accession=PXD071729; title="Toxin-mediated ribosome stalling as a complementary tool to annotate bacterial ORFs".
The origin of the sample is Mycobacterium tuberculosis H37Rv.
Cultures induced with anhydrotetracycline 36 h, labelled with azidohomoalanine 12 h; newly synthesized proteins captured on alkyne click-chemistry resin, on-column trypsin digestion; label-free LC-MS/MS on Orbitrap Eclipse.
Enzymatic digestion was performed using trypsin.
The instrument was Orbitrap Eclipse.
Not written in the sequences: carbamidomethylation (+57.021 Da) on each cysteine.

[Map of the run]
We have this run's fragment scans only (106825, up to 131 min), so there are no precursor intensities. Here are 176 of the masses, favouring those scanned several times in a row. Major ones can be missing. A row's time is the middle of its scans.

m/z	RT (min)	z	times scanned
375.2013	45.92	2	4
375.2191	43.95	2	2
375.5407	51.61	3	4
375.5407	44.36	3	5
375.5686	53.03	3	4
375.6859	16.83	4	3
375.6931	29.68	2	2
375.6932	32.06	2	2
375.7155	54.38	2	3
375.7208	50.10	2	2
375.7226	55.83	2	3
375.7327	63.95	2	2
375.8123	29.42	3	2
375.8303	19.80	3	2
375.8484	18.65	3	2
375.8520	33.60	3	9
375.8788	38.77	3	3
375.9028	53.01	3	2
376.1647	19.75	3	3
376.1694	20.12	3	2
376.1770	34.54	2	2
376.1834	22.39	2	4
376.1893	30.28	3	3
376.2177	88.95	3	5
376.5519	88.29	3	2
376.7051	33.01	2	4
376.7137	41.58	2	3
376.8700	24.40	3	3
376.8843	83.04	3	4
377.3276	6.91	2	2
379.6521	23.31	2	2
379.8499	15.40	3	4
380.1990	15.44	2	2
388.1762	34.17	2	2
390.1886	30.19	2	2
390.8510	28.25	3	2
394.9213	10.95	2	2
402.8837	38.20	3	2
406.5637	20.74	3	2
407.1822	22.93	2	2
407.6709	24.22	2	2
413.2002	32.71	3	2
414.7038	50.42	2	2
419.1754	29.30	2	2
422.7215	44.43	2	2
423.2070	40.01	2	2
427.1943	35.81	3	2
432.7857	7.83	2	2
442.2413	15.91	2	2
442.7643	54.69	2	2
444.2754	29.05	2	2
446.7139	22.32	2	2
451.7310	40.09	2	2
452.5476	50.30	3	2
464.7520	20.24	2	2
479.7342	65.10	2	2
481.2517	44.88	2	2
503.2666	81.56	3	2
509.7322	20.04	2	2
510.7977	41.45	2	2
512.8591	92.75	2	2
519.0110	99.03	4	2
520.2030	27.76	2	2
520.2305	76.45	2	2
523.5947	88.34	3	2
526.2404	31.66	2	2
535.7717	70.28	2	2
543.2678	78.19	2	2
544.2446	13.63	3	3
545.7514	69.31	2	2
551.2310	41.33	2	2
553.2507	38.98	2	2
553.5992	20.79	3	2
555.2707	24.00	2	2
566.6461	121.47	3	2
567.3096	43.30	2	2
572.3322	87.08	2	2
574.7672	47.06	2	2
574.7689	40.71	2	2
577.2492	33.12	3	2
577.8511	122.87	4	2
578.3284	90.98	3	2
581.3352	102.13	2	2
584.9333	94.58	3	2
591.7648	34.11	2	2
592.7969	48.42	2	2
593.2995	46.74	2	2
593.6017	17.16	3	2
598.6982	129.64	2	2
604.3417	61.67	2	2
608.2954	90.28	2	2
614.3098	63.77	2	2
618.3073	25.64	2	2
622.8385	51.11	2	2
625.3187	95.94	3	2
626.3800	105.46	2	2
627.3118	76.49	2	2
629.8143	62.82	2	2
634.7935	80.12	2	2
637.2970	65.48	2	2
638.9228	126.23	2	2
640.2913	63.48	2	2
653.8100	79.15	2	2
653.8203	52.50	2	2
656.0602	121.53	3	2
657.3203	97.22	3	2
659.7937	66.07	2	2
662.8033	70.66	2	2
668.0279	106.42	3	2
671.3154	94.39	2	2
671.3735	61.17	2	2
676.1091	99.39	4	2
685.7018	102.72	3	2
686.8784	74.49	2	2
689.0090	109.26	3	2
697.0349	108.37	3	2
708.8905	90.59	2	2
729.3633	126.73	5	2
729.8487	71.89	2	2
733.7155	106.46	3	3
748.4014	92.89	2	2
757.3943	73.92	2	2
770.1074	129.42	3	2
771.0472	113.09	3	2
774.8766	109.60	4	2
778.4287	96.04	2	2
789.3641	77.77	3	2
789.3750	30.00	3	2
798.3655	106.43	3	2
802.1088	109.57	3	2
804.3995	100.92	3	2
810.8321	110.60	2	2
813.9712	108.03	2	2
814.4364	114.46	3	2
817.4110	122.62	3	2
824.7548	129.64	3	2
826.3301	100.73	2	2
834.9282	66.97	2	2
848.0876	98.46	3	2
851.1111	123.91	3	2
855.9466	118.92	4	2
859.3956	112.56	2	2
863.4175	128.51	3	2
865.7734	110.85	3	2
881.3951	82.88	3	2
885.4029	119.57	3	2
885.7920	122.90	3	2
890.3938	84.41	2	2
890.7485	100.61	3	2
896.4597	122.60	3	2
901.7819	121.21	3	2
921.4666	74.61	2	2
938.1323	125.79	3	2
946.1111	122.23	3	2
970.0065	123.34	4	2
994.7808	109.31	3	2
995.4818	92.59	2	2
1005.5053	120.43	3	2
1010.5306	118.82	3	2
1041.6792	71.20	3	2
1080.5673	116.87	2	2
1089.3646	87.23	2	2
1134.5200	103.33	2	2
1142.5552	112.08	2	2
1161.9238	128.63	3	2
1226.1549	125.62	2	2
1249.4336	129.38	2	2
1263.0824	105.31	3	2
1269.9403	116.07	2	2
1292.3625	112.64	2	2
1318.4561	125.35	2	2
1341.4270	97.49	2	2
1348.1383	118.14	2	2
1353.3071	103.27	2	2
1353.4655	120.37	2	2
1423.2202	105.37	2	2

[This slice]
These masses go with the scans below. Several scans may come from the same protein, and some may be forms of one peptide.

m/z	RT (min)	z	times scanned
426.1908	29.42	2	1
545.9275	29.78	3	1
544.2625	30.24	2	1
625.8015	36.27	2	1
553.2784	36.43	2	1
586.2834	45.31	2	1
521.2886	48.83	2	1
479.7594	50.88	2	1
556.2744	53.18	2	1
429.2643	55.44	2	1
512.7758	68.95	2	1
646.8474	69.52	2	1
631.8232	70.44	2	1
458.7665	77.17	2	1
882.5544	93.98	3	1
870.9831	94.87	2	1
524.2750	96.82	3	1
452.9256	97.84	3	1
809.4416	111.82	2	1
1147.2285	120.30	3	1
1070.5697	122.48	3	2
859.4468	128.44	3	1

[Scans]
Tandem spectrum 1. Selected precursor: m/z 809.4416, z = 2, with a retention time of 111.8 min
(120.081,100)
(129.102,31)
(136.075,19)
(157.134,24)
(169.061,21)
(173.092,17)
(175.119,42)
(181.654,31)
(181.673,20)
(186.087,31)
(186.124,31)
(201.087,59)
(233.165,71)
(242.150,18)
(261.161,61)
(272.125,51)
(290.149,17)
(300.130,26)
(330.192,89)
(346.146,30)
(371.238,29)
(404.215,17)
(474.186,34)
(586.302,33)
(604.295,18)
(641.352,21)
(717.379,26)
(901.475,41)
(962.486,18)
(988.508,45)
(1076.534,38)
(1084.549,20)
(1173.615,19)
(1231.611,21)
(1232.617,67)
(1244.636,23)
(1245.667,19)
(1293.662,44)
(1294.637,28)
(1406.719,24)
ID: LFIADDLLLAEAEGK
Probability: 90%
Protein: Putative lipoprotein LppW (lppW, P9WK67)
Peaks accounted for: 404.215 -> y4, 604.295 -> y6, 717.379 -> y7, 1244.636 -> y12, 261.161 -> b2, 129.102 -> y1-18, 186.124 -> y2-18, 233.165 -> a2, 120.081 -> imm. F
Probable co-eluting peptide: AEAIGVNFIDTYFR, 2+, precursor 808.41. Ions: 175.119 -> y1, 201.087 -> b2, 272.125 -> b3, 586.302 -> y4, 1231.611 -> y10, 1294.637 -> b12

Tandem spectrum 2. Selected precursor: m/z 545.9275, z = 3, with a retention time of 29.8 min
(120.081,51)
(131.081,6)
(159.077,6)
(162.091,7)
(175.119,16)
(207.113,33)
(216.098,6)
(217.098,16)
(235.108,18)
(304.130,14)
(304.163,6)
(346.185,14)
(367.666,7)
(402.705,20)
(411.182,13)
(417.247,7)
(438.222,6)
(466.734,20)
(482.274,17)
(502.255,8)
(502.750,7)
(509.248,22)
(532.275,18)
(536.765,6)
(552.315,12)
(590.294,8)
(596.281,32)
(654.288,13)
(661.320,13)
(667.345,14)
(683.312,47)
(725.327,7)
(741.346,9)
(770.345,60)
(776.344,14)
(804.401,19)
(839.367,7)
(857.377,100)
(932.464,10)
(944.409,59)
ID: SPSKPDEVAASSTM[Oxidation]GR
Probability: 90%
Protein: Uncharacterized ABC transporter permease Rv0072 (Rv0072, P9WG17)
Peaks accounted for: 175.119 -> y1, 654.288 -> y6, 725.327 -> y7, 741.346 -> b7

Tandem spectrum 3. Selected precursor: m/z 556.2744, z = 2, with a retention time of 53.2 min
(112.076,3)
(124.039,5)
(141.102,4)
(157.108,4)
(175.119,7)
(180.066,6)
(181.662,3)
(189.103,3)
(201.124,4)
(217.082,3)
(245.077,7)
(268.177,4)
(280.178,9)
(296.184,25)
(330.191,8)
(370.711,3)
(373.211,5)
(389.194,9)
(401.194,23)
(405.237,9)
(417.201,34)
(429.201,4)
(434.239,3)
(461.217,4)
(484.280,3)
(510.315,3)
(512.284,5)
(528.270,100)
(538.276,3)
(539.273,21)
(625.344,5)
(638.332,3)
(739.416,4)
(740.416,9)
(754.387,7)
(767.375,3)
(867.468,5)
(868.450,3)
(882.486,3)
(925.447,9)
ID: DELEDVVHR
Probability: 90%
Protein: Nuclear transport factor 2 family protein (Rv0762c, I6XW93)
Peaks accounted for: 175.119 -> y1, 510.315 -> y4, 625.344 -> y5, 754.387 -> y6, 867.468 -> y7, 434.239 -> y7(2+), 245.077 -> b2, 157.108 -> y1-18, 217.082 -> a2

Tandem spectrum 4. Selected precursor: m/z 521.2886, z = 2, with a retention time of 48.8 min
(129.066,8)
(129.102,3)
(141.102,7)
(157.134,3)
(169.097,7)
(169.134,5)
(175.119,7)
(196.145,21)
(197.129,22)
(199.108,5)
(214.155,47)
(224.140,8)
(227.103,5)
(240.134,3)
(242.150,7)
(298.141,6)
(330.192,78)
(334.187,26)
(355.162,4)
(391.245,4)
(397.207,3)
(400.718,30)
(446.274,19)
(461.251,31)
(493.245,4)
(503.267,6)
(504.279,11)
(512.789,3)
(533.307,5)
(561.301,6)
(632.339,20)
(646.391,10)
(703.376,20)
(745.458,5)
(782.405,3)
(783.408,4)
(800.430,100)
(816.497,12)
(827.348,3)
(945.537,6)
ID: QIPAADASLR
Probability: 99%
Protein: D-3-phosphoglycerate dehydrogenase (serA, P9WNX3)
Peaks accounted for: 175.119 -> y1, 446.274 -> y4, 561.301 -> y5, 632.339 -> y6, 703.376 -> y7, 800.430 -> y8, 400.718 -> y8(2+), 242.150 -> b2, 783.408 -> y8-17, 224.140 -> b2-18, 214.155 -> a2, 141.102 -> int. PA-28, 169.097 -> int. PA, 240.134 -> int. PAA, 355.162 -> int. PAAD

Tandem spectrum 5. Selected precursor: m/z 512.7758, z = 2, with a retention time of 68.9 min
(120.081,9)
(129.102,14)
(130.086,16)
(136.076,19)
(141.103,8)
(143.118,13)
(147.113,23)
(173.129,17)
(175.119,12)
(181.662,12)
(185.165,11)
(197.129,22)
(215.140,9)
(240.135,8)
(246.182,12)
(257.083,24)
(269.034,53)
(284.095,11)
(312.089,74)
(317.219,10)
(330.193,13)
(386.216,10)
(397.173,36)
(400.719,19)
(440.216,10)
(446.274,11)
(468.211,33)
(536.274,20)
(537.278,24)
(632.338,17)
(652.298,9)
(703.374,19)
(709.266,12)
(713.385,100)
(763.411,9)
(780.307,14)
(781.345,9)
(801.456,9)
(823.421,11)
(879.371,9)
Against scan 4, the neutral mass is about 17.03 Da lighter. Shared peaks include that scan's y1, y4, y6, y7 and y8(2+).
ID: [Gln->pyro-Glu]-QIPAADASLR
Probability: 90%
Protein: D-3-phosphoglycerate dehydrogenase (serA, P9WNX3)
Peaks accounted for: 175.119 -> y1, 446.274 -> y4, 632.338 -> y6, 703.374 -> y7, 400.719 -> y8(2+), 197.129 -> a2

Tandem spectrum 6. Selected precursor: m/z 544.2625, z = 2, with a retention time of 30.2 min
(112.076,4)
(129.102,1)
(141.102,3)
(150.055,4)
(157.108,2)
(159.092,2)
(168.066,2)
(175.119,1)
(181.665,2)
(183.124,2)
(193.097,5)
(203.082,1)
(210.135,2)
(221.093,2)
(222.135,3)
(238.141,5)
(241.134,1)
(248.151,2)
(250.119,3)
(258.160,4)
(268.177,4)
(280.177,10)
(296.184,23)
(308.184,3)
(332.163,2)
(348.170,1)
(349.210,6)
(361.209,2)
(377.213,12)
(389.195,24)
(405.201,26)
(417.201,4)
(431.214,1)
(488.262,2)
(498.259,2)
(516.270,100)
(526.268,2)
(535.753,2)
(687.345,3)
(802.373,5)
ID: WVDGPDRDK
Probability: 90%
Protein: D-3-phosphoglycerate dehydrogenase (serA, P9WNX3)
Peaks accounted for: 687.345 -> y6, 802.373 -> y7, 129.102 -> y1-18, 258.160 -> a2, 535.753 -> p-17(2+), 159.092 -> imm. W

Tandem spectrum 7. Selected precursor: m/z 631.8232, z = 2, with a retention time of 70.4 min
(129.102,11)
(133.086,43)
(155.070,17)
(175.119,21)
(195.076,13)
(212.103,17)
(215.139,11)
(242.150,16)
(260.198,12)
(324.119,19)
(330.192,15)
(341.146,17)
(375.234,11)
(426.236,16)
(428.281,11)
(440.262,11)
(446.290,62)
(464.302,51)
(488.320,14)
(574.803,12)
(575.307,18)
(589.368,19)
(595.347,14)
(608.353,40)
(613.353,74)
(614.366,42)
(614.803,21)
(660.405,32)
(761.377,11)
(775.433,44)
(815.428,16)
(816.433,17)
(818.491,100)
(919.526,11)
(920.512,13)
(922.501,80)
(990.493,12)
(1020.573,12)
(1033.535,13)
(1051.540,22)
ID: NPEFDATLVTR
Probability: 99%
Protein: Probable nitronate monooxygenase (Rv2781c, I6X5C5)
Peaks accounted for: 175.119 -> y1, 375.234 -> y3, 488.320 -> y4, 589.368 -> y5, 660.405 -> y6, 775.433 -> y7, 922.501 -> y8, 1051.540 -> y9, 574.803 -> y10(2+), 212.103 -> b2, 341.146 -> b3, 1033.535 -> y9-18, 195.076 -> b2-17, 324.119 -> b3-17
Probable co-eluting peptide: GALTTPLPAPPAR, 2+, precursor 631.37. Ions: 242.150 -> b3, 440.262 -> y4, 608.353 -> y6, 818.491 -> y8, 919.526 -> b10

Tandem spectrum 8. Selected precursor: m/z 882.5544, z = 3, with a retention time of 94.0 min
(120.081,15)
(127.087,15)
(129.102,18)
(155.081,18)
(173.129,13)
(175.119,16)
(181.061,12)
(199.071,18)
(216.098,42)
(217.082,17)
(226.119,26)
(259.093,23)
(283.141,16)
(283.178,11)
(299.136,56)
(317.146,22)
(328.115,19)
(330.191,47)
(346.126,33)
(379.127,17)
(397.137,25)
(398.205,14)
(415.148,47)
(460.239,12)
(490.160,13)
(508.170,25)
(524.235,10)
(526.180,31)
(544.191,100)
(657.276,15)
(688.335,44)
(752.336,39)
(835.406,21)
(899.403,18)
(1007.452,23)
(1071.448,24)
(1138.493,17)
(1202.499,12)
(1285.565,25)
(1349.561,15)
ID: unassigned

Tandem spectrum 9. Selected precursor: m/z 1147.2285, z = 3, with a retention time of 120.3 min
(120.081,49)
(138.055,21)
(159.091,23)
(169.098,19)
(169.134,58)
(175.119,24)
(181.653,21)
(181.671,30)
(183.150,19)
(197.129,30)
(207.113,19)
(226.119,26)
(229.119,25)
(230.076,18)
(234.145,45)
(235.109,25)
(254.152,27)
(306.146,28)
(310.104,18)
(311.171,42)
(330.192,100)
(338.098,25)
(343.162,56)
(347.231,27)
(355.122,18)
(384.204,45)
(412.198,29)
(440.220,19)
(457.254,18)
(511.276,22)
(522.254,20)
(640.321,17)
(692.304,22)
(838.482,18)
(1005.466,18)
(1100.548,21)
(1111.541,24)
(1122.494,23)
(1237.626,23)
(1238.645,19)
ID: IDNPVGGFSFALPAGWVESDAAHFDYGSALLSK picked at isotope +1
Probability: 90%
Protein: Alanine and proline-rich secreted protein Apa (apa, P9WIR7)
Peaks accounted for: 234.145 -> y2, 347.231 -> y3, 1237.626 -> y11, 229.119 -> b2, 343.162 -> b3, 440.220 -> b4, 522.254 -> b5-17, 226.119 -> int. PAG, 254.152 -> int. PVG, 306.146 -> int. SFA, 311.171 -> int. NPV, 412.198 -> int. PAGW, 120.081 -> imm. F, 159.091 -> imm. W

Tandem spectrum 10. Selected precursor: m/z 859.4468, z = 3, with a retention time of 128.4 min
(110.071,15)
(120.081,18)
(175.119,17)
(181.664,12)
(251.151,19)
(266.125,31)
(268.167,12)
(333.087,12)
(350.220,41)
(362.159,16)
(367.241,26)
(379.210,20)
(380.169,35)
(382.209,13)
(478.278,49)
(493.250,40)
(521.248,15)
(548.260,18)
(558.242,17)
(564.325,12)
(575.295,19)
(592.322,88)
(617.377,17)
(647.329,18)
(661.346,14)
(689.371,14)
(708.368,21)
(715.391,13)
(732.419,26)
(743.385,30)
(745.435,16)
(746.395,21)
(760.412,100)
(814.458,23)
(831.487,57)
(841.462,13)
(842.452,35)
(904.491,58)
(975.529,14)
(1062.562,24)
ID: GVAPDALFALLCGDLSAPVTFAVDR picked at isotope +1
Probability: 90%
Protein: Uncharacterized protein Rv0499 (Rv0499, P9WKT9)
Peaks accounted for: 175.119 -> y1, 708.368 -> y6, 904.491 -> y8, 975.529 -> y9, 1062.562 -> y10, 842.452 -> b9, 268.167 -> int. VAP, 333.087 -> int. CGD, 120.081 -> imm. F

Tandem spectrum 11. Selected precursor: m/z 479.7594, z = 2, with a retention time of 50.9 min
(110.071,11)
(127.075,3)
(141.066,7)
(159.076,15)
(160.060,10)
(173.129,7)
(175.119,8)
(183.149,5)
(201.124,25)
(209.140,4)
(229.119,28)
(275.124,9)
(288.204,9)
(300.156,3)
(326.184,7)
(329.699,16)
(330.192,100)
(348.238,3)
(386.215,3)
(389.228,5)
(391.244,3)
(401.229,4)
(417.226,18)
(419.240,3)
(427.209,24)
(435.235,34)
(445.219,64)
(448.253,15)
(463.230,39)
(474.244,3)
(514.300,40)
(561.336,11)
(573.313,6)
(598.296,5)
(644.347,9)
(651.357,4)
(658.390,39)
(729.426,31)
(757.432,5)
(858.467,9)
ID: [Gln->pyro-Glu]-QPVHPELR
Probability: 99%
Protein: Esterase LipI (lipI, P71668)
Peaks accounted for: 175.119 -> y1, 288.204 -> y2, 514.300 -> y4, 651.357 -> y5, 326.184 -> y5(2+), 445.219 -> b4, 427.209 -> b4-18, 417.226 -> a4, 463.230 -> int. VHPE, 110.071 -> imm. H
Probable co-eluting peptide: VEAPLSSVR, 2+, precursor 479.27. Ions: 229.119 -> b2, 300.156 -> b3, 448.253 -> y4, 561.336 -> y5, 658.390 -> y6, 729.426 -> y7, 858.467 -> y8

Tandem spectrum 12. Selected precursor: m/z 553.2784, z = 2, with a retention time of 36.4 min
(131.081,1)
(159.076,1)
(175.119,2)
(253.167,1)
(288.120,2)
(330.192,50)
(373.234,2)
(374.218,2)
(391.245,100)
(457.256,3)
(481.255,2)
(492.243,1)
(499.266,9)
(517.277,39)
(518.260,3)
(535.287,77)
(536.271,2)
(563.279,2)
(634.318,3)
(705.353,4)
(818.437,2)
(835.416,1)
ID: SAELAAATTDR
Probability: 90%
Protein: HTH-type transcriptional repressor Rv1474c (Rv1474c, O53165)
Peaks accounted for: 175.119 -> y1, 492.243 -> y4, 563.279 -> y5, 634.318 -> y6, 705.353 -> y7, 818.437 -> y8, 159.076 -> b2, 288.120 -> b3, 131.081 -> a2

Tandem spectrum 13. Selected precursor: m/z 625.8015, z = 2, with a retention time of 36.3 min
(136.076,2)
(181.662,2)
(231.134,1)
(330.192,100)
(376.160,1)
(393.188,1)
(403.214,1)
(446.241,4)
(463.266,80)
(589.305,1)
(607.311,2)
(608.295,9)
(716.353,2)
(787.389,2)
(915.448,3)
ID: TAYGAAGQQPMR
Probability: 90%
Protein: Uncharacterized protein Rv0499 (Rv0499, P9WKT9)
Peaks accounted for: 403.214 -> y3, 716.353 -> y6, 787.389 -> y7, 915.448 -> y9, 136.076 -> imm. Y

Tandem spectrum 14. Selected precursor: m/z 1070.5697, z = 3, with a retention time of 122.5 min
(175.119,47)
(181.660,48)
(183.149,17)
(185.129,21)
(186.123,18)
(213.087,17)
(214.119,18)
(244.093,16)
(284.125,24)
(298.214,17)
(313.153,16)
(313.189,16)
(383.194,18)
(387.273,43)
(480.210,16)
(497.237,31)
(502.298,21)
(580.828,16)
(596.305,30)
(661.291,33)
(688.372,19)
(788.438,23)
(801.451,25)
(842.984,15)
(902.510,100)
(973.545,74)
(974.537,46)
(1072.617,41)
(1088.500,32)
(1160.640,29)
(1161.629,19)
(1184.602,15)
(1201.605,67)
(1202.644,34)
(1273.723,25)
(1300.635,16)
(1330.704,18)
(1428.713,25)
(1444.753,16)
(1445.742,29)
ID: LALAGEFVPDAVNVGGGVVNEEVAPW[Trp->Kynurenin]LDLVR
Probability: 40%
Other contenders: anything else [60%]
Protein: D-3-phosphoglycerate dehydrogenase (serA, P9WNX3), if the peptide is right
Peaks accounted for: 175.119 -> y1, 387.273 -> y3, 502.298 -> y4, 902.510 -> y7, 973.545 -> y8, 1072.617 -> y9, 1330.704 -> y11, 1444.753 -> y12, 185.129 -> b2, 298.214 -> b3, 801.451 -> b8, 788.438 -> y6-17, 214.119 -> int. VGG, 284.125 -> int. PDA, 313.189 -> int. VNV, 383.194 -> int. VPDA, 497.237 -> int. PDAVN, 596.305 -> int. PDAVNV

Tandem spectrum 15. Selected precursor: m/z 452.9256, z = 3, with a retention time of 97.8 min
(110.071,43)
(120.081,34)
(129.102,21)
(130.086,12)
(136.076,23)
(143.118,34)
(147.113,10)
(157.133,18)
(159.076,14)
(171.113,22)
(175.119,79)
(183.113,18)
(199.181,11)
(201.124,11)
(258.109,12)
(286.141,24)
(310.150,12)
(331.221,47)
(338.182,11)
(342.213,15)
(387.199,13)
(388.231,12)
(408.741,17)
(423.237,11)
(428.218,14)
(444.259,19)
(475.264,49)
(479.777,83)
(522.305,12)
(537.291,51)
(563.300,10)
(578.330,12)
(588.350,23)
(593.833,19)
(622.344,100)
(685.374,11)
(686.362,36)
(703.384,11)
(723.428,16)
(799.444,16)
ID: VDAVGAAALLSAAAR picked at isotope +1
Probability: 80%
Other contenders: anything else [20%]
Protein: Bifunctional oligoribonuclease and PAP phosphatase NrnA (nrnA, P71615), if the peptide is right
Peaks accounted for: 175.119 -> y1, 388.231 -> y4, 475.264 -> y5, 588.350 -> y6, 286.141 -> b3, 342.213 -> y7-18(2+)

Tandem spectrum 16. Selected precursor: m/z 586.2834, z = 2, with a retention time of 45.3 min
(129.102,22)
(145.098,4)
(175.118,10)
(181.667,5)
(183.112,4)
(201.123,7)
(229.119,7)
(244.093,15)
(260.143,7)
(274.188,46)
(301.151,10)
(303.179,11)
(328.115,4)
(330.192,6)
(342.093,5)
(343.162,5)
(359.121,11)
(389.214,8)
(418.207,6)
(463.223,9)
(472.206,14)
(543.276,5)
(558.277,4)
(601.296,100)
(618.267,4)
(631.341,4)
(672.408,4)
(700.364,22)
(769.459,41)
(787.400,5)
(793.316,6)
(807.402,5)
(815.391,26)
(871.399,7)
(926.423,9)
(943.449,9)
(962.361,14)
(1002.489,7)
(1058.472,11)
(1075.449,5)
ID: LDQDVPDDVR
Probability: 99%
Protein: D-3-phosphoglycerate dehydrogenase (serA, P9WNX3)
Peaks accounted for: 175.118 -> y1, 274.188 -> y2, 389.214 -> y3, 601.296 -> y5, 301.151 -> y5(2+), 700.364 -> y6, 815.391 -> y7, 943.449 -> y8, 1058.472 -> y9, 229.119 -> b2, 472.206 -> b4, 926.423 -> y8-17, 463.223 -> y8-18(2+), 201.123 -> a2, 244.093 -> int. DQ, 328.115 -> int. PDD, 343.162 -> int. QDV, 359.121 -> int. DQD

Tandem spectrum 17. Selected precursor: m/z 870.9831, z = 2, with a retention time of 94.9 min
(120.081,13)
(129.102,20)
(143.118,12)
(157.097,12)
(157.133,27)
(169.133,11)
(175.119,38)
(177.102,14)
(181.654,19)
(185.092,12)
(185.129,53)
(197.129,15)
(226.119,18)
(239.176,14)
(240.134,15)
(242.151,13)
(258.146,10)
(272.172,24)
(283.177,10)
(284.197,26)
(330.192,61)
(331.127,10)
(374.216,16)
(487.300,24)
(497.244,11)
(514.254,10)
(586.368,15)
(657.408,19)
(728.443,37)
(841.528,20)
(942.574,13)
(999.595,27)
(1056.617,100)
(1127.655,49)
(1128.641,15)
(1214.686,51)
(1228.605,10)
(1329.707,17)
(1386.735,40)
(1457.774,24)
ID: IAVAGDSAGGTIAAVIAQR
Probability: 99%
Protein: Esterase LipI (lipI, P71668)
Peaks accounted for: 175.119 -> y1, 374.216 -> y3, 487.300 -> y4, 586.368 -> y5, 657.408 -> y6, 728.443 -> y7, 841.528 -> y8, 942.574 -> y9, 999.595 -> y10, 1056.617 -> y11, 1127.655 -> y12, 1214.686 -> y13, 1329.707 -> y14, 1386.735 -> y15, 1457.774 -> y16, 185.129 -> b2, 284.197 -> b3, 157.133 -> a2, 242.151 -> int. AVA, 331.127 -> int. AGDS

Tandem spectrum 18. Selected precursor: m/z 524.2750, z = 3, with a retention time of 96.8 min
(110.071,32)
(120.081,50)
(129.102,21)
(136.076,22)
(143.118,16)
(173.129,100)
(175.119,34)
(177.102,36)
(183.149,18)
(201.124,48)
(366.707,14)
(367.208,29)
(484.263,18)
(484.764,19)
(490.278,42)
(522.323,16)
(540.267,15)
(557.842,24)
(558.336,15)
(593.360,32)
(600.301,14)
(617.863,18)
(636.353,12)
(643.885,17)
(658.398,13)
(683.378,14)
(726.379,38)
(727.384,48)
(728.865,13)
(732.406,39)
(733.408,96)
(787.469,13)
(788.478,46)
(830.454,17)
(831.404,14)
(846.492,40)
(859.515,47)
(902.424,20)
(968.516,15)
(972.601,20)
ID: TVNLAAVASGFGGGGHR
Probability: 90%
Protein: Bifunctional oligoribonuclease and PAP phosphatase NrnA (nrnA, P71615)
Peaks accounted for: 175.119 -> y1, 540.267 -> y6, 902.424 -> y10, 201.124 -> b2, 726.379 -> y16-18(2+), 173.129 -> a2, 110.071 -> imm. H, 120.081 -> imm. F
Probable co-eluting peptide: ANTTAAALAGLKPAFR, 3+, precursor 524.97. Ions: 490.278 -> y4, 788.478 -> y7, 859.515 -> y8, 972.601 -> y9

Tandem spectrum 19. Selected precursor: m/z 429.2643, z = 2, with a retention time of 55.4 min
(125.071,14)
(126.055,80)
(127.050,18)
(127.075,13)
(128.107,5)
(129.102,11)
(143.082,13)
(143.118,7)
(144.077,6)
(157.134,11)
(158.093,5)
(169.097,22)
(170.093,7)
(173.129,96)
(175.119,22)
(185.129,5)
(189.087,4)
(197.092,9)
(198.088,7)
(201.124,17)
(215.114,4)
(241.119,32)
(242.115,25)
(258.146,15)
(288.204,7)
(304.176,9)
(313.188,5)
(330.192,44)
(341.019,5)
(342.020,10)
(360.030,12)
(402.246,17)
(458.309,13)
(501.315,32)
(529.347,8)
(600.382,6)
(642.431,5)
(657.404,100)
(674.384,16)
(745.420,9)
ID: TVGVVGLGR
Probability: 99%
Protein: D-3-phosphoglycerate dehydrogenase (serA, P9WNX3)
Peaks accounted for: 175.119 -> y1, 402.246 -> y4, 501.315 -> y5, 600.382 -> y6, 657.404 -> y7, 201.124 -> b2, 258.146 -> b3, 158.093 -> y1-17, 215.114 -> y2-17, 173.129 -> a2, 313.188 -> int. GVVG

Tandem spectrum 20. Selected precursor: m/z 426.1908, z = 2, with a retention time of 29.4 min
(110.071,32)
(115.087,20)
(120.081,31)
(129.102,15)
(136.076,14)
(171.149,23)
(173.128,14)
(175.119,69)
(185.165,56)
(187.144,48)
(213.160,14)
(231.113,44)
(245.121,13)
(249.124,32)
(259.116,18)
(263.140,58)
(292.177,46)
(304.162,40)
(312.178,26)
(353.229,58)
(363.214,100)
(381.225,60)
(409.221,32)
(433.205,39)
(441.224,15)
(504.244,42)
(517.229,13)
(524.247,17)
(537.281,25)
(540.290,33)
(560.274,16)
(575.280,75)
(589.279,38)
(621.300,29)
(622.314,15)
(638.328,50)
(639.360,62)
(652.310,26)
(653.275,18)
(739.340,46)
ID: NDPDFSR picked at isotope +1
Probability: 85%
Other contenders: anything else [15%]
Protein: HTH-type transcriptional repressor Rv1474c (Rv1474c, O53165)
Peaks accounted for: 175.119 -> y1, 409.221 -> y3, 524.247 -> y4, 621.300 -> y5, 245.121 -> y2-17, 120.081 -> imm. F

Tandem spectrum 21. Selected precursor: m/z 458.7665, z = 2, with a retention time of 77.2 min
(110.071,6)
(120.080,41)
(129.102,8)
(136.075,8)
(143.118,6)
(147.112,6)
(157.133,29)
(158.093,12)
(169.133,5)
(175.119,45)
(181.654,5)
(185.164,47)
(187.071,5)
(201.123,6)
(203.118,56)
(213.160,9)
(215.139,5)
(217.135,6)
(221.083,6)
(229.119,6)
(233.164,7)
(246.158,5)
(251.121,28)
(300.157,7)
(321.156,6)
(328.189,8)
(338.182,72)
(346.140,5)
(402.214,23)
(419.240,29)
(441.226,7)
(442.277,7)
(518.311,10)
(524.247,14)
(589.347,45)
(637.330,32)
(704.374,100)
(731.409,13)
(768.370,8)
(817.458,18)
ID: VLDAVPFR
Probability: 99%
Protein: Esterase LipI (lipI, P71668)
Peaks accounted for: 175.119 -> y1, 419.240 -> y3, 518.311 -> y4, 589.347 -> y5, 704.374 -> y6, 817.458 -> y7, 213.160 -> b2, 328.189 -> b3, 158.093 -> y1-17, 402.214 -> y3-17, 185.164 -> a2, 187.071 -> int. DA, 201.123 -> int. LD-28, 229.119 -> int. LD, 300.157 -> int. LDA, 120.080 -> imm. F

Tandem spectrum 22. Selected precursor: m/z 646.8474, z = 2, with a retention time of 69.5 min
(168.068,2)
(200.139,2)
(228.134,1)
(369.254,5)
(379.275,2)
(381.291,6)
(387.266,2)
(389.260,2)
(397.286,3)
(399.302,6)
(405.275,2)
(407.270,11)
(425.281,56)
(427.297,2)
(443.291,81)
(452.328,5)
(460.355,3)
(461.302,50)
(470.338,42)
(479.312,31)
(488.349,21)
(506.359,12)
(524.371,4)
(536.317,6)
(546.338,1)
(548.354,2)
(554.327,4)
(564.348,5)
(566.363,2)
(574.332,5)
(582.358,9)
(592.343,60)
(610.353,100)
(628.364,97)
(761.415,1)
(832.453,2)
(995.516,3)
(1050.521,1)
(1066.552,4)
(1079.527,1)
ID: TTQQAEVAAVFK
Probability: 60%
Other contenders: anything else [40%]
Protein: Bifunctional oligoribonuclease and PAP phosphatase NrnA (nrnA, P71615), if the peptide is right
Peaks accounted for: no assignments

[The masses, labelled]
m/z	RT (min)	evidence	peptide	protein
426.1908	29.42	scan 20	NDPDFSR picked at isotope +1	Rv1474c
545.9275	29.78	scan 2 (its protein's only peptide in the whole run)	SPSKPDEVAASSTM[Oxidation]GR	Rv0072 (rests on one peptide)
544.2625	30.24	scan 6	WVDGPDRDK	serA
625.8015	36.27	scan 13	TAYGAAGQQPMR	Rv0499
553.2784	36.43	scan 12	SAELAAATTDR	Rv1474c
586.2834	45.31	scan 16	LDQDVPDDVR	serA
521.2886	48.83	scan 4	QIPAADASLR	serA
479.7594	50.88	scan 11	[Gln->pyro-Glu]-QPVHPELR	lipI
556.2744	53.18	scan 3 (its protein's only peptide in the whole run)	DELEDVVHR	Nuclear transport factor 2 family protein (I6XW93) (rests on one peptide)
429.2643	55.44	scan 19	TVGVVGLGR	serA
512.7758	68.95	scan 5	[Gln->pyro-Glu]-QIPAADASLR	serA
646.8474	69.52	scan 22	TTQQAEVAAVFK (uncertain)	nrnA, if the peptide is right
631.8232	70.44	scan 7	NPEFDATLVTR	Probable nitronate monooxygenase (I6X5C5)
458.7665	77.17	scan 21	VLDAVPFR	lipI
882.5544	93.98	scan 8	unknown	-
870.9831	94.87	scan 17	IAVAGDSAGGTIAAVIAQR	lipI
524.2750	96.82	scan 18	TVNLAAVASGFGGGGHR	nrnA
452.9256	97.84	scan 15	VDAVGAAALLSAAAR picked at isotope +1 (uncertain)	nrnA, if the peptide is right
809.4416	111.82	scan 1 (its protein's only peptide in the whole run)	LFIADDLLLAEAEGK	lppW (rests on one peptide)
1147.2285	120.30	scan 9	IDNPVGGFSFALPAGWVESDAAHFDYGSALLSK picked at isotope +1	apa
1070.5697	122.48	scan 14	LALAGEFVPDAVNVGGGVVNEEVAPW[Trp->Kynurenin]LDLVR (only a guess)	serA, if the peptide is right
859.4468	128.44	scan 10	GVAPDALFALLCGDLSAPVTFAVDR picked at isotope +1	Rv0499

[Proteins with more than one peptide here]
- Scans 4, 5, 6, 16 and 19: 4 peptides of D-3-phosphoglycerate dehydrogenase (serA, P9WNX3). These scans cover residues 28-36, 116-125, 143-151 and 501-510 of its 528 residues. Scan 14 may belong here too.
- Scans 10 and 13: 2 peptides of Uncharacterized protein Rv0499 (Rv0499, P9WKT9). These scans cover residues 55-66 and 205-229 of its 291 residues.
- Scans 11, 17 and 21: 3 peptides of Esterase LipI (lipI, P71668). These scans cover residues 21-28, 48-55 and 159-177 of its 320 residues.
- Scans 12 and 20: 2 peptides of HTH-type transcriptional repressor Rv1474c (Rv1474c, O53165). These scans cover residues 108-114 and 120-130 of its 187 residues.